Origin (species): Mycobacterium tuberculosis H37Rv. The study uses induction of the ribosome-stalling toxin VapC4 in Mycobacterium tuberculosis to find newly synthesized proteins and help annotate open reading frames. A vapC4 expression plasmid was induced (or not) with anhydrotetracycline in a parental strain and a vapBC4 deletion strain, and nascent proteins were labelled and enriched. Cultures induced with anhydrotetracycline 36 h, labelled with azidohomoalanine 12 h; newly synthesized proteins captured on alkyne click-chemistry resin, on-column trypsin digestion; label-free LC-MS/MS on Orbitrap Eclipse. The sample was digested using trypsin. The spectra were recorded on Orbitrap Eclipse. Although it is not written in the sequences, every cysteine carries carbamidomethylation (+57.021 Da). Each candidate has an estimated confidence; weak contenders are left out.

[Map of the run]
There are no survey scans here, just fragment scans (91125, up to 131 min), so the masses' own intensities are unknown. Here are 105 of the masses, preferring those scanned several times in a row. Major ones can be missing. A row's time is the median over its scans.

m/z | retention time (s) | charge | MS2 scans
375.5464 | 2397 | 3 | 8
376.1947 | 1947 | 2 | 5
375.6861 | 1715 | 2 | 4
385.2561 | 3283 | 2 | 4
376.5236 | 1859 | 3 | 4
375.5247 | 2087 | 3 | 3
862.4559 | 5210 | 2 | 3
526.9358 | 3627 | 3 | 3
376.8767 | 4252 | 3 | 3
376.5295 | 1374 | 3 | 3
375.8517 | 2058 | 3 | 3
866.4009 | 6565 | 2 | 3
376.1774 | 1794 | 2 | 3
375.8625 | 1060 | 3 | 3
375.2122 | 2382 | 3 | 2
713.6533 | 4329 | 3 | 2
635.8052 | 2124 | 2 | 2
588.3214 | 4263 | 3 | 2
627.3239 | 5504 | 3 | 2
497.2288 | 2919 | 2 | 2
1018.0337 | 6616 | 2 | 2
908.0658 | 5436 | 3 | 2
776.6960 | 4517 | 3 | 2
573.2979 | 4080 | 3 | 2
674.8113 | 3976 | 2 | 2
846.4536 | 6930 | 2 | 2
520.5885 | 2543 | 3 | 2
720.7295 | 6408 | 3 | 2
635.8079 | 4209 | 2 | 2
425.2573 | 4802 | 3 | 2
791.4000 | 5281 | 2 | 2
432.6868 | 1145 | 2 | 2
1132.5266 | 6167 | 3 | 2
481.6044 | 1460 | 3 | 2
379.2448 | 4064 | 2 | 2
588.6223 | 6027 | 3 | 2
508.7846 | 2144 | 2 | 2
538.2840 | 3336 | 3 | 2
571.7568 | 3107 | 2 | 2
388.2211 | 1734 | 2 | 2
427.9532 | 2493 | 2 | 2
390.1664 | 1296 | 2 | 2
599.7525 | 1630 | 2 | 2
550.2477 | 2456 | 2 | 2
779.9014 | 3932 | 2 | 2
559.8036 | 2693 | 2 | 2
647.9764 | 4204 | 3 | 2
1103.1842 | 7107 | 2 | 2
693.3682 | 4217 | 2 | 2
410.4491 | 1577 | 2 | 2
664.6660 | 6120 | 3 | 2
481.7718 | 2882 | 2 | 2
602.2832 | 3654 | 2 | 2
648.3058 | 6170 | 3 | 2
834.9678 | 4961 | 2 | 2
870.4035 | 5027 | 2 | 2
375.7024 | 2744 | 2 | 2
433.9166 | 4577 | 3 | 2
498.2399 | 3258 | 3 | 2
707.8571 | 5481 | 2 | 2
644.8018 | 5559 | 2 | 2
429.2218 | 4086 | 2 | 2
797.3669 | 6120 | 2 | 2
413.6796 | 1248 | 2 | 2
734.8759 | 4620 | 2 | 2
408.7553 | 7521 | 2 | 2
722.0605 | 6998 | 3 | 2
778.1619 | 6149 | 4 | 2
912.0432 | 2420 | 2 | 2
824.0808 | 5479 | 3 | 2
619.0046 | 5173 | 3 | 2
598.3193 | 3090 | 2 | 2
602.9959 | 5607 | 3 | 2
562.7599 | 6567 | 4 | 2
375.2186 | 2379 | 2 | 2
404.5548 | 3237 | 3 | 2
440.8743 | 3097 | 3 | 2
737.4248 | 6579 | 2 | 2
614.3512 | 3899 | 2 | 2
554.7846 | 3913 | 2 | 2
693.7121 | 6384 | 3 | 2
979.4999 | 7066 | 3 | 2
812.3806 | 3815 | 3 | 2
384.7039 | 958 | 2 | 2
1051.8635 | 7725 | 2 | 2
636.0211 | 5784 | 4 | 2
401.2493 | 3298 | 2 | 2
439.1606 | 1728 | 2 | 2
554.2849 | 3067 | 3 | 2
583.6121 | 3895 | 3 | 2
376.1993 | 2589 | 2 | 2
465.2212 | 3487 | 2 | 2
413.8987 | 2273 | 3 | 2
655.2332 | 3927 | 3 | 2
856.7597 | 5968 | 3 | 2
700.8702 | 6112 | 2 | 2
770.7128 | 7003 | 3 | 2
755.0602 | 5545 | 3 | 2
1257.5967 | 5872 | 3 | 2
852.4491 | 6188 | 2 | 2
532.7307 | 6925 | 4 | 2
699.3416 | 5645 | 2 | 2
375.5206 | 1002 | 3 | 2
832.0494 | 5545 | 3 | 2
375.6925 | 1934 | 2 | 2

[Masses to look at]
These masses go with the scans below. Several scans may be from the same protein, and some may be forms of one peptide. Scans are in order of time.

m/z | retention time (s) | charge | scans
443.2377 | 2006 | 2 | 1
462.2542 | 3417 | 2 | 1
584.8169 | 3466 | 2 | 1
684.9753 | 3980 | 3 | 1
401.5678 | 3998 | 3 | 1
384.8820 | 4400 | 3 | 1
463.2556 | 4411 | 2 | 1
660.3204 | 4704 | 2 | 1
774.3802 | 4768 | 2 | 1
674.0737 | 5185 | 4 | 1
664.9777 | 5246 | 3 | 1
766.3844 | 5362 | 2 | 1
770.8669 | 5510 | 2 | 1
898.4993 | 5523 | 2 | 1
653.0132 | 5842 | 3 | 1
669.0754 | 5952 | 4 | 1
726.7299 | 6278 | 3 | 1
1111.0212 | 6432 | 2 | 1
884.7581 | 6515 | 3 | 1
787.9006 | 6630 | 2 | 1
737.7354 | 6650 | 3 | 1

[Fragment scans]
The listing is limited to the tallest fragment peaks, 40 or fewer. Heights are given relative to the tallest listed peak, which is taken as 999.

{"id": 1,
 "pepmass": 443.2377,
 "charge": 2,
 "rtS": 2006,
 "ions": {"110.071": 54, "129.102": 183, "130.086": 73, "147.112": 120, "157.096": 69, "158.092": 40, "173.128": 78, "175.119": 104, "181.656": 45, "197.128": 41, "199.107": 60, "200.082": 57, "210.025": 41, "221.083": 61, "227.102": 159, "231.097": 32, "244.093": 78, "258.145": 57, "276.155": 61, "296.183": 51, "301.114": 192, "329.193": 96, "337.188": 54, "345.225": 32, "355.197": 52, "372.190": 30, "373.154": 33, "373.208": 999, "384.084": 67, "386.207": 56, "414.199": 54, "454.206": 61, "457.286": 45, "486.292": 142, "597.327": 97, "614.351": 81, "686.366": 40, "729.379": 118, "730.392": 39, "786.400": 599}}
Likeliest peptide: VGDQLPEK 0.99
Marked peaks:
m/z 373.208: y(3)
m/z 786.400: y(7)
m/z 301.114: int(GDQ)
m/z 129.102: a(2)
m/z 227.102: int(PE)
m/z 486.292: y(4)
m/z 147.112: y(1)
m/z 729.379: y(6)
m/z 597.327: y(5)-17
m/z 614.351: y(5)
m/z 244.093: int(DQ)
m/z 130.086: y(1)-17
m/z 157.096: b(2)
m/z 276.155: y(2)
m/z 199.107: int(PE-28)
m/z 258.145: y(2)-18
m/z 414.199: int(GDQL)
m/z 355.197: y(3)-18

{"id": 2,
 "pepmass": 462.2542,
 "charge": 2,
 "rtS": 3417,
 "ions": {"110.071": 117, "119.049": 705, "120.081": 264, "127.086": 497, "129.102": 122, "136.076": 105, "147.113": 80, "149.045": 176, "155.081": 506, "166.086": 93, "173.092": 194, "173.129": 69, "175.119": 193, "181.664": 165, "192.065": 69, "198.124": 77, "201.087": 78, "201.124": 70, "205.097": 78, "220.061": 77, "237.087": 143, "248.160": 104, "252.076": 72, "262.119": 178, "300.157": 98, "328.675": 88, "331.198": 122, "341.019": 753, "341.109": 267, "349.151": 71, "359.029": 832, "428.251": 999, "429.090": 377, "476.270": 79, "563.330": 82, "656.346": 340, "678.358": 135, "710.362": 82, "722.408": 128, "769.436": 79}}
Likeliest peptide: GPLPMPPSK 0.99
Marked peaks:
m/z 428.251: y(4)
m/z 155.081: b(2)
m/z 127.086: a(2)
m/z 656.346: y(6)
m/z 129.102: y(1)-18
m/z 331.198: y(3)
m/z 328.675: y(6)(2+)
m/z 147.113: y(1)
m/z 769.436: y(7)

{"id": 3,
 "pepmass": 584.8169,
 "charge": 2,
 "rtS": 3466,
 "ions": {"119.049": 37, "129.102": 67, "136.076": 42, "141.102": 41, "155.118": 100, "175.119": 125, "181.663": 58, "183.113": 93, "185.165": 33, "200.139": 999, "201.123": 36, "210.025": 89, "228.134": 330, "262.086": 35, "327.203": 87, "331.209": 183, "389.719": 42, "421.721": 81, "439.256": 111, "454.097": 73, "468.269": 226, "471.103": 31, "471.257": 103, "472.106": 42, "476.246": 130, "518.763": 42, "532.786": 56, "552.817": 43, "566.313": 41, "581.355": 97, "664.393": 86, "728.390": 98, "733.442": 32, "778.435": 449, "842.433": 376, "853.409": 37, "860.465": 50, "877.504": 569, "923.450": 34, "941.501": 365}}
Likeliest peptide: NIVNM[+15.9949]LHGVR 0.99
Marked peaks:
m/z 200.139: a(2)
m/z 877.504: y(8)-64
m/z 778.435: y(7)-64
m/z 842.433: y(7)
m/z 941.501: y(8)
m/z 228.134: b(2)
m/z 468.269: y(4)
m/z 331.209: y(3)
m/z 175.119: y(1)
m/z 439.256: y(8)-64(2+)
m/z 471.257: y(8)(2+)
m/z 728.390: y(6)
m/z 581.355: y(5)
m/z 327.203: b(3)
m/z 664.393: y(6)-64
m/z 421.721: y(7)(2+)
m/z 552.817: precursor-64(2+)
m/z 389.719: y(7)-64(2+)
m/z 262.086: int(NM[+15.9949])

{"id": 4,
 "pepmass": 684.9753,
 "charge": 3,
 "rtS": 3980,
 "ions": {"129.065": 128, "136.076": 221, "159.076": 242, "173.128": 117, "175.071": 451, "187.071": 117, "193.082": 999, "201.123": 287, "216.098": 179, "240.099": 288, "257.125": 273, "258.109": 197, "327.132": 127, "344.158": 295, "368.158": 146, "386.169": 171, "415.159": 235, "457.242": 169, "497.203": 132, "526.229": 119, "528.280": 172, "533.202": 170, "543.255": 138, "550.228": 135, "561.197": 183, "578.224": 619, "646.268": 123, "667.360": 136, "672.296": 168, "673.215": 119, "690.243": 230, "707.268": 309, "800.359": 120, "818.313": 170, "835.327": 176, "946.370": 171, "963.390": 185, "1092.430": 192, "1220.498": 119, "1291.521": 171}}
Likeliest peptide: DANNYEQQEQASQQILSS 0.99
Marked peaks:
m/z 193.082: y(2)
m/z 578.224: b(5)
m/z 175.071: y(2)-18
m/z 707.268: b(6)
m/z 344.158: int(SQQ)
m/z 240.099: int(EQ-18)
m/z 201.123: int(LS)
m/z 257.125: int(QQ)
m/z 159.076: a(2)
m/z 415.159: b(4)
m/z 690.243: b(6)-17
m/z 136.076: immonium Y
m/z 258.109: int(EQ)
m/z 1092.430: b(9)
m/z 963.390: b(8)
m/z 561.197: b(5)-17
m/z 216.098: int(SQ)
m/z 835.327: b(7)
m/z 386.169: int(EQQ)
m/z 946.370: b(8)-17
m/z 1291.521: b(11)
m/z 818.313: b(7)-17
m/z 457.242: int(SQQI)
m/z 368.158: int(EQQ-18)
m/z 550.228: a(5)
m/z 1220.498: b(10)
m/z 173.128: int(LS-28)
m/z 187.071: b(2)

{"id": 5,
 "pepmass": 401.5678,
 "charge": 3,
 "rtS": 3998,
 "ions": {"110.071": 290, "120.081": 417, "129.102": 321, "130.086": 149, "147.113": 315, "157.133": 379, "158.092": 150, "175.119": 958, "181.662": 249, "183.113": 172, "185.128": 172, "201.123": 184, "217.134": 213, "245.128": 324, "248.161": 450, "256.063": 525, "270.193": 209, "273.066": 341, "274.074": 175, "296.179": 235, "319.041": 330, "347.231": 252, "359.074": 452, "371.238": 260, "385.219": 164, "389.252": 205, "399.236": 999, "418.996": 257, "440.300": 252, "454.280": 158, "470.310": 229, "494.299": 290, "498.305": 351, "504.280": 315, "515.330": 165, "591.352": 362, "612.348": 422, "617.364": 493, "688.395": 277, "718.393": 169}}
Likeliest peptide: RIEVNPFVTK 0.99
Marked peaks:
m/z 399.236: b(3)
m/z 248.161: y(2)
m/z 612.348: b(5)
m/z 120.081: immonium F
m/z 591.352: y(5)
m/z 498.305: b(4)
m/z 129.102: y(1)-18
m/z 147.113: y(1)
m/z 494.299: y(4)
m/z 371.238: a(3)
m/z 347.231: y(3)
m/z 296.179: y(5)(2+)
m/z 470.310: a(4)
m/z 270.193: b(2)
m/z 130.086: y(1)-17

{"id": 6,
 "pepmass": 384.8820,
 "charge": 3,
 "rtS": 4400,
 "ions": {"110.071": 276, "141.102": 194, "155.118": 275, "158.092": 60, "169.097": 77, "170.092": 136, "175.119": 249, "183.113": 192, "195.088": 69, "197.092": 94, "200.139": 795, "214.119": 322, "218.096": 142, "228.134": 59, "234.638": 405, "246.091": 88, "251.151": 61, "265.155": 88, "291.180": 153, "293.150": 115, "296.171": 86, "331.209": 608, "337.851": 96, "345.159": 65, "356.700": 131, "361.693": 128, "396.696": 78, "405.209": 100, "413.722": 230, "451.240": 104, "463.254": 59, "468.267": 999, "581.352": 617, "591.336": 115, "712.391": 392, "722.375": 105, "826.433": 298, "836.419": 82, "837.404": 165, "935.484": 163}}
Compared with scan 3, this peptide measures about 16.00 Da lighter. Shared peaks include that scan's b(2), y(1), y(3), y(4) and y(5). Shifted by that mass, divided by the ion's charge: scan 3's y(6) to 712.391, y(7) to 826.433, y(7)(2+) to 413.722, y(8)(2+) to 463.254.
Likeliest peptide: NIVNMLHGVR 0.99
Marked peaks:
m/z 468.267: y(4)
m/z 200.139: a(2)
m/z 581.352: y(5)
m/z 331.209: y(3)
m/z 234.638: y(4)(2+)
m/z 712.391: y(6)
m/z 214.119: int(VN)
m/z 826.433: y(7)
m/z 110.071: immonium H
m/z 175.119: y(1)
m/z 413.722: y(7)(2+)
m/z 291.180: y(5)(2+)
m/z 218.096: int(NM-28)
m/z 356.700: y(6)(2+)
m/z 451.240: y(4)-17
m/z 405.209: y(7)-17(2+)
m/z 246.091: int(NM)
m/z 195.088: int(HG)
m/z 345.159: int(VNM)
m/z 251.151: int(LH)
m/z 158.092: y(1)-17
m/z 463.254: y(8)(2+)
m/z 228.134: b(2)

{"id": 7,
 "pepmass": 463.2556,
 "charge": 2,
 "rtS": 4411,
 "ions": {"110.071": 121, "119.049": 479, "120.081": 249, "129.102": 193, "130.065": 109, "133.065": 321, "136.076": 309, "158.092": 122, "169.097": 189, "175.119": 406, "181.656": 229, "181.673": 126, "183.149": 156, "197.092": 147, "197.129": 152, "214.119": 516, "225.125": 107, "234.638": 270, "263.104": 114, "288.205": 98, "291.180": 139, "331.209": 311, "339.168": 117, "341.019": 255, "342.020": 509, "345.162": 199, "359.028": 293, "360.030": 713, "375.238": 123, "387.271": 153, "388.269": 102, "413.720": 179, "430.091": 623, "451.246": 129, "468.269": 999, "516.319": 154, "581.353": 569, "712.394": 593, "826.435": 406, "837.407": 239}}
Compared with scan 6, this peptide measures about 227.13 Da lighter. The peaks in common include that scan's y(3), y(4), y(4)(2+), y(5), y(5)(2+), y(6), y(7) and y(7)(2+).
Likeliest peptide: VNMLHGVR 0.99
Marked peaks:
m/z 468.269: y(4)
m/z 712.394: y(6)
m/z 581.353: y(5)
m/z 214.119: b(2)
m/z 175.119: y(1)
m/z 826.435: y(7)
m/z 331.209: y(3)
m/z 234.638: y(4)(2+)
m/z 345.162: b(3)
m/z 413.720: y(7)(2+)
m/z 197.092: b(2)-17
m/z 291.180: y(5)(2+)
m/z 451.246: y(4)-17
m/z 158.092: y(1)-17
m/z 110.071: immonium H

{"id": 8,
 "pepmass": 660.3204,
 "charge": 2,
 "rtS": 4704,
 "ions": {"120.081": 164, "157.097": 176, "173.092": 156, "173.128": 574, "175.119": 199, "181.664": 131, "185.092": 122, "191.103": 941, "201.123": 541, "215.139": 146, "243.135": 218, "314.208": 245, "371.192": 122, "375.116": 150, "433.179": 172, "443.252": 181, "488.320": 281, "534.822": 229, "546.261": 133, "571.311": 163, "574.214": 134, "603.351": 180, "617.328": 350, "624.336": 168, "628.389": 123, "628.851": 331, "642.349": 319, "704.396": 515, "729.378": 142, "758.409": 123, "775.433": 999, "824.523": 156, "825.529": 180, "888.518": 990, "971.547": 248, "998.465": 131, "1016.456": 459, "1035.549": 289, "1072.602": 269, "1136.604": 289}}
Likeliest peptide: SLLEQASGDDLTA 0.99
Marked peaks:
m/z 191.103: y(2)
m/z 173.128: a(2)
m/z 201.123: b(2)
m/z 1016.456: b(10)
m/z 642.349: b(6)
m/z 314.208: b(3)
m/z 443.252: b(4)
m/z 624.336: b(6)-18
m/z 571.311: b(5)
m/z 173.092: y(2)-18
m/z 375.116: int(SGDD)
m/z 729.378: b(7)
m/z 371.192: int(LEQ)
Likely interfering peptide: SPTM[+15.9949]LATDLSLR (2+), giving y(1) 175.119, b(2) 185.092, b(4) 433.179, y(4) 488.320, b(5) 546.261, y(5) 603.351, y(6) 704.396, y(7) 775.433, y(8) 888.518, y(9) 1035.549, y(10) 1136.604

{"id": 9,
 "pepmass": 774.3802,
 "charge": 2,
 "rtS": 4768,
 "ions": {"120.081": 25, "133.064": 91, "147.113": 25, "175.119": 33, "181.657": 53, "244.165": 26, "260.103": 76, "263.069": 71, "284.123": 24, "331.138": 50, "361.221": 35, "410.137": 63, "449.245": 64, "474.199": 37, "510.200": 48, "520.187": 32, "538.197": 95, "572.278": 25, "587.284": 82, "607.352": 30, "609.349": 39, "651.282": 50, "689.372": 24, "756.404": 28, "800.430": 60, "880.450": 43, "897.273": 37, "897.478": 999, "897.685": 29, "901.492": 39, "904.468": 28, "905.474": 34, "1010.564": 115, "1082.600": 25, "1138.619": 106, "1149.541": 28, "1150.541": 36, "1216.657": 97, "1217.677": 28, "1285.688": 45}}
Likeliest peptide: M[+15.9949]DFGALPPEVNSVR 0.99
Marked peaks:
m/z 897.478: y(8)
m/z 1010.564: y(9)
m/z 1138.619: y(11)
m/z 538.197: b(5)
m/z 587.284: b(6)-64
m/z 263.069: b(2)
m/z 449.245: y(8)(2+)
m/z 410.137: b(3)
m/z 800.430: y(7)
m/z 651.282: b(6)
m/z 510.200: a(5)
m/z 1285.688: y(12)
m/z 880.450: y(8)-17
m/z 474.199: b(5)-64
m/z 361.221: y(3)
m/z 175.119: y(1)
m/z 520.187: b(5)-18
m/z 120.081: immonium F

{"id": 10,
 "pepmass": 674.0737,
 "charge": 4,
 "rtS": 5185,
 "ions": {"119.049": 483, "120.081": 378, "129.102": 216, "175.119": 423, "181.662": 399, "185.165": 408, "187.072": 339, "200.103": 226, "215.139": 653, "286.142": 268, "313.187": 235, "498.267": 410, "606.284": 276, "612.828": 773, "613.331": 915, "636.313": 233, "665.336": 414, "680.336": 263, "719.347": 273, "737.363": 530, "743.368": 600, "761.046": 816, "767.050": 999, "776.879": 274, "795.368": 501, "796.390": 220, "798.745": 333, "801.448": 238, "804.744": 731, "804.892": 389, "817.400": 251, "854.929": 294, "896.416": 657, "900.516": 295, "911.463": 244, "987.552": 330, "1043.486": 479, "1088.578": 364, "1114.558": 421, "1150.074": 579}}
Likeliest peptide: EIILLHHTDCGM[+15.9949]LTFTDDDFKR 0.60
Marked peaks:
m/z 896.416: y(7)
m/z 215.139: a(2)
m/z 795.368: y(6)
m/z 1043.486: y(8)
m/z 175.119: y(1)
m/z 120.081: immonium F
m/z 680.336: y(5)
m/z 636.313: b(11)-18(2+)

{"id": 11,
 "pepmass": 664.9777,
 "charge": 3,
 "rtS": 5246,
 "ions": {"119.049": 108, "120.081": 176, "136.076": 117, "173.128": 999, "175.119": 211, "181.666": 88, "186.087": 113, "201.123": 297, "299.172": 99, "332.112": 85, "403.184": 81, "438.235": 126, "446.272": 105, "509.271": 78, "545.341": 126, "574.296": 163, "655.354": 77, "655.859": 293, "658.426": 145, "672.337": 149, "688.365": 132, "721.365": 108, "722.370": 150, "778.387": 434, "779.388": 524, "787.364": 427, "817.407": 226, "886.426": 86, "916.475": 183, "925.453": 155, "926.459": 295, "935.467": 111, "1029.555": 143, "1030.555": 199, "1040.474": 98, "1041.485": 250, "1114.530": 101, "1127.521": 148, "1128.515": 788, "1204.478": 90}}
Likeliest peptide: TVTDDYLANNVDYASGFK 0.90
Marked peaks:
m/z 173.128: a(2)
m/z 787.364: y(7)
m/z 201.123: b(2)
m/z 120.081: immonium F
m/z 672.337: y(6)
m/z 438.235: y(4)
m/z 136.076: immonium Y
m/z 1114.530: y(10)
m/z 299.172: int(LAN)
m/z 886.426: y(8)
m/z 332.112: int(TDD)
m/z 509.271: y(5)
Likely interfering peptide: SLSDFGFANVDR (2+), giving y(1) 175.119, b(4) 403.184, y(5) 574.296, y(6) 721.365, y(7) 778.387, y(8) 925.453, y(10) 1127.521

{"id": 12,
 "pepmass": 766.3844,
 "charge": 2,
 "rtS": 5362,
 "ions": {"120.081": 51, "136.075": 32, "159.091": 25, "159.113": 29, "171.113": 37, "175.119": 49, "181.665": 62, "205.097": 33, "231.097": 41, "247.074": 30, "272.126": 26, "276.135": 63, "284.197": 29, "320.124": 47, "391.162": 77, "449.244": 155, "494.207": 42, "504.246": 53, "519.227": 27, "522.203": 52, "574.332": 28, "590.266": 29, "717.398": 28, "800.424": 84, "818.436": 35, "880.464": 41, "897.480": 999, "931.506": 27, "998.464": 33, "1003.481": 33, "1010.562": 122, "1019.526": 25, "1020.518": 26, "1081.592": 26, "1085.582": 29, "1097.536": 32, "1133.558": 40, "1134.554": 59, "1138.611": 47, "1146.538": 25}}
Relative to scan 9, this peptide measures about 15.99 Da lighter. Recurring here: scan 9's y(1), y(7), y(8), y(8)(2+), y(9) and y(11). Moved by the same mass: that scan's b(2) to 247.074, b(5) to 522.203.
Likeliest peptide: MDFGALPPEVNSVR 0.99
Marked peaks:
m/z 897.480: y(8)
m/z 449.244: y(8)(2+)
m/z 1010.562: y(9)
m/z 800.424: y(7)
m/z 391.162: int(DFGA)
m/z 276.135: int(FGA)
m/z 522.203: b(5)
m/z 120.081: immonium F
m/z 175.119: y(1)
m/z 1138.611: y(11)
m/z 320.124: int(DFG)
m/z 494.207: a(5)
m/z 880.464: y(8)-17
m/z 205.097: int(FG)
m/z 247.074: b(2)
m/z 574.332: y(5)
m/z 1081.592: y(10)

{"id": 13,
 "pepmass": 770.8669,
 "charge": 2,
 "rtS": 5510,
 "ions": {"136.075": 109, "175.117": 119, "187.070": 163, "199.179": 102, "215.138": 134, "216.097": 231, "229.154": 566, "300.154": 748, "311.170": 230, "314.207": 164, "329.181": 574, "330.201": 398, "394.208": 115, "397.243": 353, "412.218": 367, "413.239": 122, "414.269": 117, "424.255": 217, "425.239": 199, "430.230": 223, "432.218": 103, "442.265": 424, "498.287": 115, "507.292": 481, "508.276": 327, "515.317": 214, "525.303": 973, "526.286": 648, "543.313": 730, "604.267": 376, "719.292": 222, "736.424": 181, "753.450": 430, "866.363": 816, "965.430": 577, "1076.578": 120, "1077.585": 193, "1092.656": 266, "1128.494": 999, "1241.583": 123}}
Likeliest peptide: GELIYVFDGDEAGR 0.99
Marked peaks:
m/z 1128.494: y(10)
m/z 866.363: y(8)
m/z 300.154: b(3)
m/z 965.430: y(9)
m/z 604.267: y(6)
m/z 719.292: y(7)
m/z 187.070: b(2)
m/z 1241.583: y(11)
m/z 413.239: b(4)
m/z 175.117: y(1)
m/z 136.075: immonium Y
m/z 432.218: y(4)

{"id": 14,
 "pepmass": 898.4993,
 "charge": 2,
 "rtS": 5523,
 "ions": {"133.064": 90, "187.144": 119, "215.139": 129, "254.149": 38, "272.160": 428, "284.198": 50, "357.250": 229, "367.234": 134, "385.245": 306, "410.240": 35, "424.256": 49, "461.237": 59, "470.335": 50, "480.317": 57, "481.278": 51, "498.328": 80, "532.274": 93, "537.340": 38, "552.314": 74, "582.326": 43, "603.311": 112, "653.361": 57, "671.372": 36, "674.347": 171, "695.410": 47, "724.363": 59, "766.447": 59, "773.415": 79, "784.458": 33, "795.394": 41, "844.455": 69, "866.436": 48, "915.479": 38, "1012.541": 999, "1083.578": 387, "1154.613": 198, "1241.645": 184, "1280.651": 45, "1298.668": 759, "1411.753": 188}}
Likeliest peptide: TLGLIGSAAPAAVAAAGDAAK 0.99
Marked peaks:
m/z 1012.541: y(12)
m/z 1298.668: y(16)
m/z 272.160: b(3)
m/z 1083.578: y(13)
m/z 385.245: b(4)
m/z 357.250: a(4)
m/z 1154.613: y(14)
m/z 1411.753: y(17)
m/z 1241.645: y(15)
m/z 674.347: y(8)
m/z 367.234: b(4)-18
m/z 215.139: b(2)
m/z 187.144: a(2)
m/z 603.311: y(7)
m/z 532.274: y(6)
m/z 498.328: b(5)
m/z 773.415: y(9)
m/z 844.455: y(10)
m/z 766.447: b(9)-18
m/z 461.237: y(5)
m/z 480.317: b(5)-18
m/z 481.278: int(PAAVAA)
m/z 470.335: a(5)
m/z 284.198: int(LGL)
m/z 695.410: b(8)-18
m/z 1280.651: y(16)-18
m/z 254.149: b(3)-18
m/z 537.340: b(6)-18
m/z 410.240: int(PAAVA)
m/z 784.458: b(9)

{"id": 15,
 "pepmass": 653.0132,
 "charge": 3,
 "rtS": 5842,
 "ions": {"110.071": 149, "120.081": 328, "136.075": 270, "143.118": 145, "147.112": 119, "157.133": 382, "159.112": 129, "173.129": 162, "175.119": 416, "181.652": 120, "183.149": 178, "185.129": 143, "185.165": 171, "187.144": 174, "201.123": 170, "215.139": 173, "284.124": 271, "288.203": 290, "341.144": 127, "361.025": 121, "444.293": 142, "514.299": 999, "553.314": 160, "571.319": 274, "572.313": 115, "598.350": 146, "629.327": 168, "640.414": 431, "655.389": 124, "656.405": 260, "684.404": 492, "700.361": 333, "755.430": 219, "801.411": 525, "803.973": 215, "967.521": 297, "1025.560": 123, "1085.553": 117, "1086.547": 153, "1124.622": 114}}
Likeliest peptide: AGDTTITIVGNLTADPELR 0.90
Marked peaks:
m/z 514.299: y(4)
m/z 801.411: y(7)
m/z 175.119: y(1)
m/z 700.361: y(6)
m/z 288.203: y(2)
m/z 284.124: int(ADP)
m/z 629.327: y(5)
m/z 1085.553: y(10)

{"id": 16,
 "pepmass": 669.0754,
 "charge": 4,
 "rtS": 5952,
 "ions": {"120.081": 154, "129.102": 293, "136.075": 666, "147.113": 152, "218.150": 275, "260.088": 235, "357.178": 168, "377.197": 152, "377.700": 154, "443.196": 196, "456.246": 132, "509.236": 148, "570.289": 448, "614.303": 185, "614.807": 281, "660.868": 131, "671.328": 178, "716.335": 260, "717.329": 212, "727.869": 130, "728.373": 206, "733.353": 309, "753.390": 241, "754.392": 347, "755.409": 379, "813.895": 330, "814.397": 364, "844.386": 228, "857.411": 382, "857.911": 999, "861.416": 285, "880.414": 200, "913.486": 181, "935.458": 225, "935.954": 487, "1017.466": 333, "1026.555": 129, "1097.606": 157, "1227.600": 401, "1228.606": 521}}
Likeliest peptide: QDLVNYAGVSGDLNPIHW[+3.9949]DDEIAK 0.85
Marked peaks:
m/z 136.075: immonium Y
m/z 1228.606: y(10) isotope
m/z 935.954: y(17)(2+) isotope
m/z 570.289: b(5)
m/z 1227.600: y(10)
m/z 857.411: y(15)(2+)
m/z 814.397: y(14)(2+) isotope
m/z 1017.466: y(8)
m/z 813.895: y(14)(2+)
m/z 733.353: b(6)
m/z 129.102: y(1)-18
m/z 861.416: b(8)
m/z 614.807: y(10)(2+) isotope
m/z 218.150: y(2)
m/z 716.335: b(6)-17
m/z 260.088: int(SGD)
m/z 844.386: b(8)-17
m/z 935.458: y(17)(2+)
m/z 728.373: y(12)(2+) isotope
m/z 880.414: y(7)
m/z 614.303: y(10)(2+)
m/z 671.328: y(11)(2+)
m/z 357.178: b(3)
m/z 147.113: y(1)
m/z 509.236: y(8)(2+)
m/z 456.246: b(4)
m/z 727.869: y(12)(2+)

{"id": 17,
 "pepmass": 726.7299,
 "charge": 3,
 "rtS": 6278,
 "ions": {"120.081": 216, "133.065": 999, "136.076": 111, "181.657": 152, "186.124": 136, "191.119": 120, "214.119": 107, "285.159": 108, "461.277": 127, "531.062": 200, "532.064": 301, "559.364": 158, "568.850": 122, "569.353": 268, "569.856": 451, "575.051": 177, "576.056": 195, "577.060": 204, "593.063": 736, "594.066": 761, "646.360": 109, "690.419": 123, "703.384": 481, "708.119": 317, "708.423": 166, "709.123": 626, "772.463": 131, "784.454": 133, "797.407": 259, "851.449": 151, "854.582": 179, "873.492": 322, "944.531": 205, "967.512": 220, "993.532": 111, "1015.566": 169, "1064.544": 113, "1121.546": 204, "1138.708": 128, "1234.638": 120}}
Likeliest peptide: GLPGLGGMLGGGPVAAGLGNAASVGK 0.90
Marked peaks:
m/z 703.384: y(8)
m/z 873.492: y(10)
m/z 967.512: b(12)
m/z 944.531: y(11)
m/z 1015.566: y(12)
m/z 186.124: y(2)-18
m/z 461.277: y(5)
m/z 646.360: y(7)

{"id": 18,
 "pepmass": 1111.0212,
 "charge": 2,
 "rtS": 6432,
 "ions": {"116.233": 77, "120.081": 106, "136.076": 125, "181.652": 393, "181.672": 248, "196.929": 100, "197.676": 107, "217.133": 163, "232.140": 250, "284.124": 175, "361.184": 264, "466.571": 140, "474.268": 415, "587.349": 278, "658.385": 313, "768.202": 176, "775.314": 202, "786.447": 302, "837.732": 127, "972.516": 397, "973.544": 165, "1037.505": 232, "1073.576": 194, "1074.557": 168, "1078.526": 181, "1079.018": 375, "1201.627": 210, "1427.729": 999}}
Likeliest peptide: unknown

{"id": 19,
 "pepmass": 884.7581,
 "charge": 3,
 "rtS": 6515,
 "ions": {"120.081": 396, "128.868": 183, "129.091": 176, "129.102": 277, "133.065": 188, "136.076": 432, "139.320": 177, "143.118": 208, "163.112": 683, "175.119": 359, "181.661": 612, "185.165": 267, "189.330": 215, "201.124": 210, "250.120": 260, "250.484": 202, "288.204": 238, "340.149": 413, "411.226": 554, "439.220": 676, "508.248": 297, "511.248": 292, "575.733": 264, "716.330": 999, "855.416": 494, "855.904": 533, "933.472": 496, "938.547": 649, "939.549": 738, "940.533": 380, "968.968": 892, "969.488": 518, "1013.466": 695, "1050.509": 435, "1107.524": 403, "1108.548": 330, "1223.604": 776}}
Likeliest peptide: [-17.0265]-QDLVNYAGVSGDLNPIHWDDEIAK 0.90
Marked peaks:
m/z 716.330: b(6)
m/z 968.968: y(18)(2+)
m/z 1223.604: y(10)
m/z 1013.466: y(8)
m/z 439.220: b(4)
m/z 411.226: a(4)
m/z 933.472: y(17)(2+)
m/z 855.416: y(15)(2+)
m/z 1050.509: y(19)(2+)
m/z 136.076: immonium Y
m/z 340.149: b(3)
m/z 1107.524: y(20)(2+)
m/z 1108.548: y(9)-18
m/z 129.102: y(1)-18
m/z 201.124: y(2)-17

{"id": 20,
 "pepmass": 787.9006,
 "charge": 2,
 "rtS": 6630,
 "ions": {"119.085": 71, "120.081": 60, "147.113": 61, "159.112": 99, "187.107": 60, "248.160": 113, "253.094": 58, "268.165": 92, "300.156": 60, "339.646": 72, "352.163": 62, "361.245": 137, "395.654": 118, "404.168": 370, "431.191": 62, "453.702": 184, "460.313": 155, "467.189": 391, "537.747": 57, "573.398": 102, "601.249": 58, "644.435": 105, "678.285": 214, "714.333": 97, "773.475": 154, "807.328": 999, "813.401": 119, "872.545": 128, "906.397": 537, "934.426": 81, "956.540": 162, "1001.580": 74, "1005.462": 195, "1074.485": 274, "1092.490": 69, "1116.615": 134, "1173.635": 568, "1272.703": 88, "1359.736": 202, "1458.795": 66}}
Likeliest peptide: EAAENVAESLTRGAR via the M+1 peak 0.60
Marked peaks:
m/z 1173.635: y(11)

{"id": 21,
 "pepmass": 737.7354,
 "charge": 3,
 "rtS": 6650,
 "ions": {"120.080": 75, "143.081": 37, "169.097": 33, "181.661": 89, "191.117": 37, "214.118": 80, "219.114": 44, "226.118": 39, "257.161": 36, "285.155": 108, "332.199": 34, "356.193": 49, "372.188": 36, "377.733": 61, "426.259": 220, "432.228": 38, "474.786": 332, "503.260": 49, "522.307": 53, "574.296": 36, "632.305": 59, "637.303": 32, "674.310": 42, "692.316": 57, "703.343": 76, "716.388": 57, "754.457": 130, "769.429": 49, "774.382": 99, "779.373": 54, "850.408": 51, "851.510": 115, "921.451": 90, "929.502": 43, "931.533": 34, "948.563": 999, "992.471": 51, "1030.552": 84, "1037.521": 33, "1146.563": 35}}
Likeliest peptide: AAAAAFEAAFAATVPPPLIAANR 0.99
Marked peaks:
m/z 948.563: y(9)
m/z 474.786: y(9)(2+)
m/z 426.259: y(8)(2+)
m/z 754.457: y(7)
m/z 851.510: y(8)
m/z 285.155: b(4)
m/z 774.382: b(9)
m/z 921.451: b(10)
m/z 214.118: b(3)
m/z 703.343: b(8)
m/z 120.080: immonium F
m/z 377.733: y(7)(2+)
m/z 632.305: b(7)
m/z 356.193: b(5)
m/z 503.260: b(6)
m/z 219.114: int(AF)
m/z 191.117: int(AF-28)
m/z 143.081: b(2)
m/z 257.161: a(4)
m/z 1146.563: b(13)-18
m/z 931.533: y(9)-17

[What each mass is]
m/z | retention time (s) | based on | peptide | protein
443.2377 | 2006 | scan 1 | VGDQLPEK | hadB
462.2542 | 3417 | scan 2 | GPLPMPPSK | mtcA1
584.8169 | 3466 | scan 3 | NIVNM[+15.9949]LHGVR | esxJ (or a close relative)
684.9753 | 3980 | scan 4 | DANNYEQQEQASQQILSS | esxJ (or a close relative)
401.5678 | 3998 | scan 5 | RIEVNPFVTK | mtcA1
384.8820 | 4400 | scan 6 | NIVNMLHGVR | esxJ (or a close relative)
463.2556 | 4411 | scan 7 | VNMLHGVR | esxJ (or a close relative)
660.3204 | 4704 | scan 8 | SLLEQASGDDLTA | dnaG
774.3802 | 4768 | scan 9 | M[+15.9949]DFGALPPEVNSVR | PPE26
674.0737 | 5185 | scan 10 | EIILLHHTDCGM[+15.9949]LTFTDDDFKR (uncertain) | mtcA1, if the peptide is right
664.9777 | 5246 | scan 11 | TVTDDYLANNVDYASGFK | mtcA1
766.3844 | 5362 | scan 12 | MDFGALPPEVNSVR | PPE26
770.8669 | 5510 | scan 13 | GELIYVFDGDEAGR | dnaG
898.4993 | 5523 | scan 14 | TLGLIGSAAPAAVAAAGDAAK | PPE26
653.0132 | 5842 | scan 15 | AGDTTITIVGNLTADPELR | ssb
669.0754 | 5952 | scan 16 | QDLVNYAGVSGDLNPIHW[+3.9949]DDEIAK | hadB
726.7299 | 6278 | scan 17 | GLPGLGGMLGGGPVAAGLGNAASVGK | PPE26
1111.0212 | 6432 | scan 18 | unknown | -
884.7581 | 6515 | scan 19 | [-17.0265]-QDLVNYAGVSGDLNPIHWDDEIAK | hadB
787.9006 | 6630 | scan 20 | EAAENVAESLTRGAR via the M+1 peak (uncertain) | ssb, if the peptide is right
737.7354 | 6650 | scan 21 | AAAAAFEAAFAATVPPPLIAANR | PPE26

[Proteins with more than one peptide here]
- Scans 1, 16 and 19: 2 peptides of (3R)-hydroxyacyl-ACP dehydratase subunit HadB (hadB, I6WYY7). These scans cover residues 11-18 and 25-48 of its 142 residues.
- Scans 2, 5 and 11: 3 peptides of Beta-carbonic anhydrase 1 (mtcA1, P9WPJ7). These scans cover residues 2-28 and 133-142 of its 163 residues. Scan 10 may belong here too.
- Scans 3, 4, 6 and 7: 3 peptides of ESAT-6-like protein EsxJ (esxJ, P9WNJ9). These scans cover residues 66-75 and 81-98 of its 98 residues. Each could also come from a close relative.
- Scans 8 and 13: 2 peptides of DNA primase (dnaG, P9WNW1). These scans cover residues 312-325 and 627-639 of its 639 residues.
- Scans 9, 12, 14, 17 and 21: 4 peptides of PPE family protein PPE26 (PPE26, Q79FK6). These scans cover residues 1-14, 92-114 and 277-323 of its 393 residues.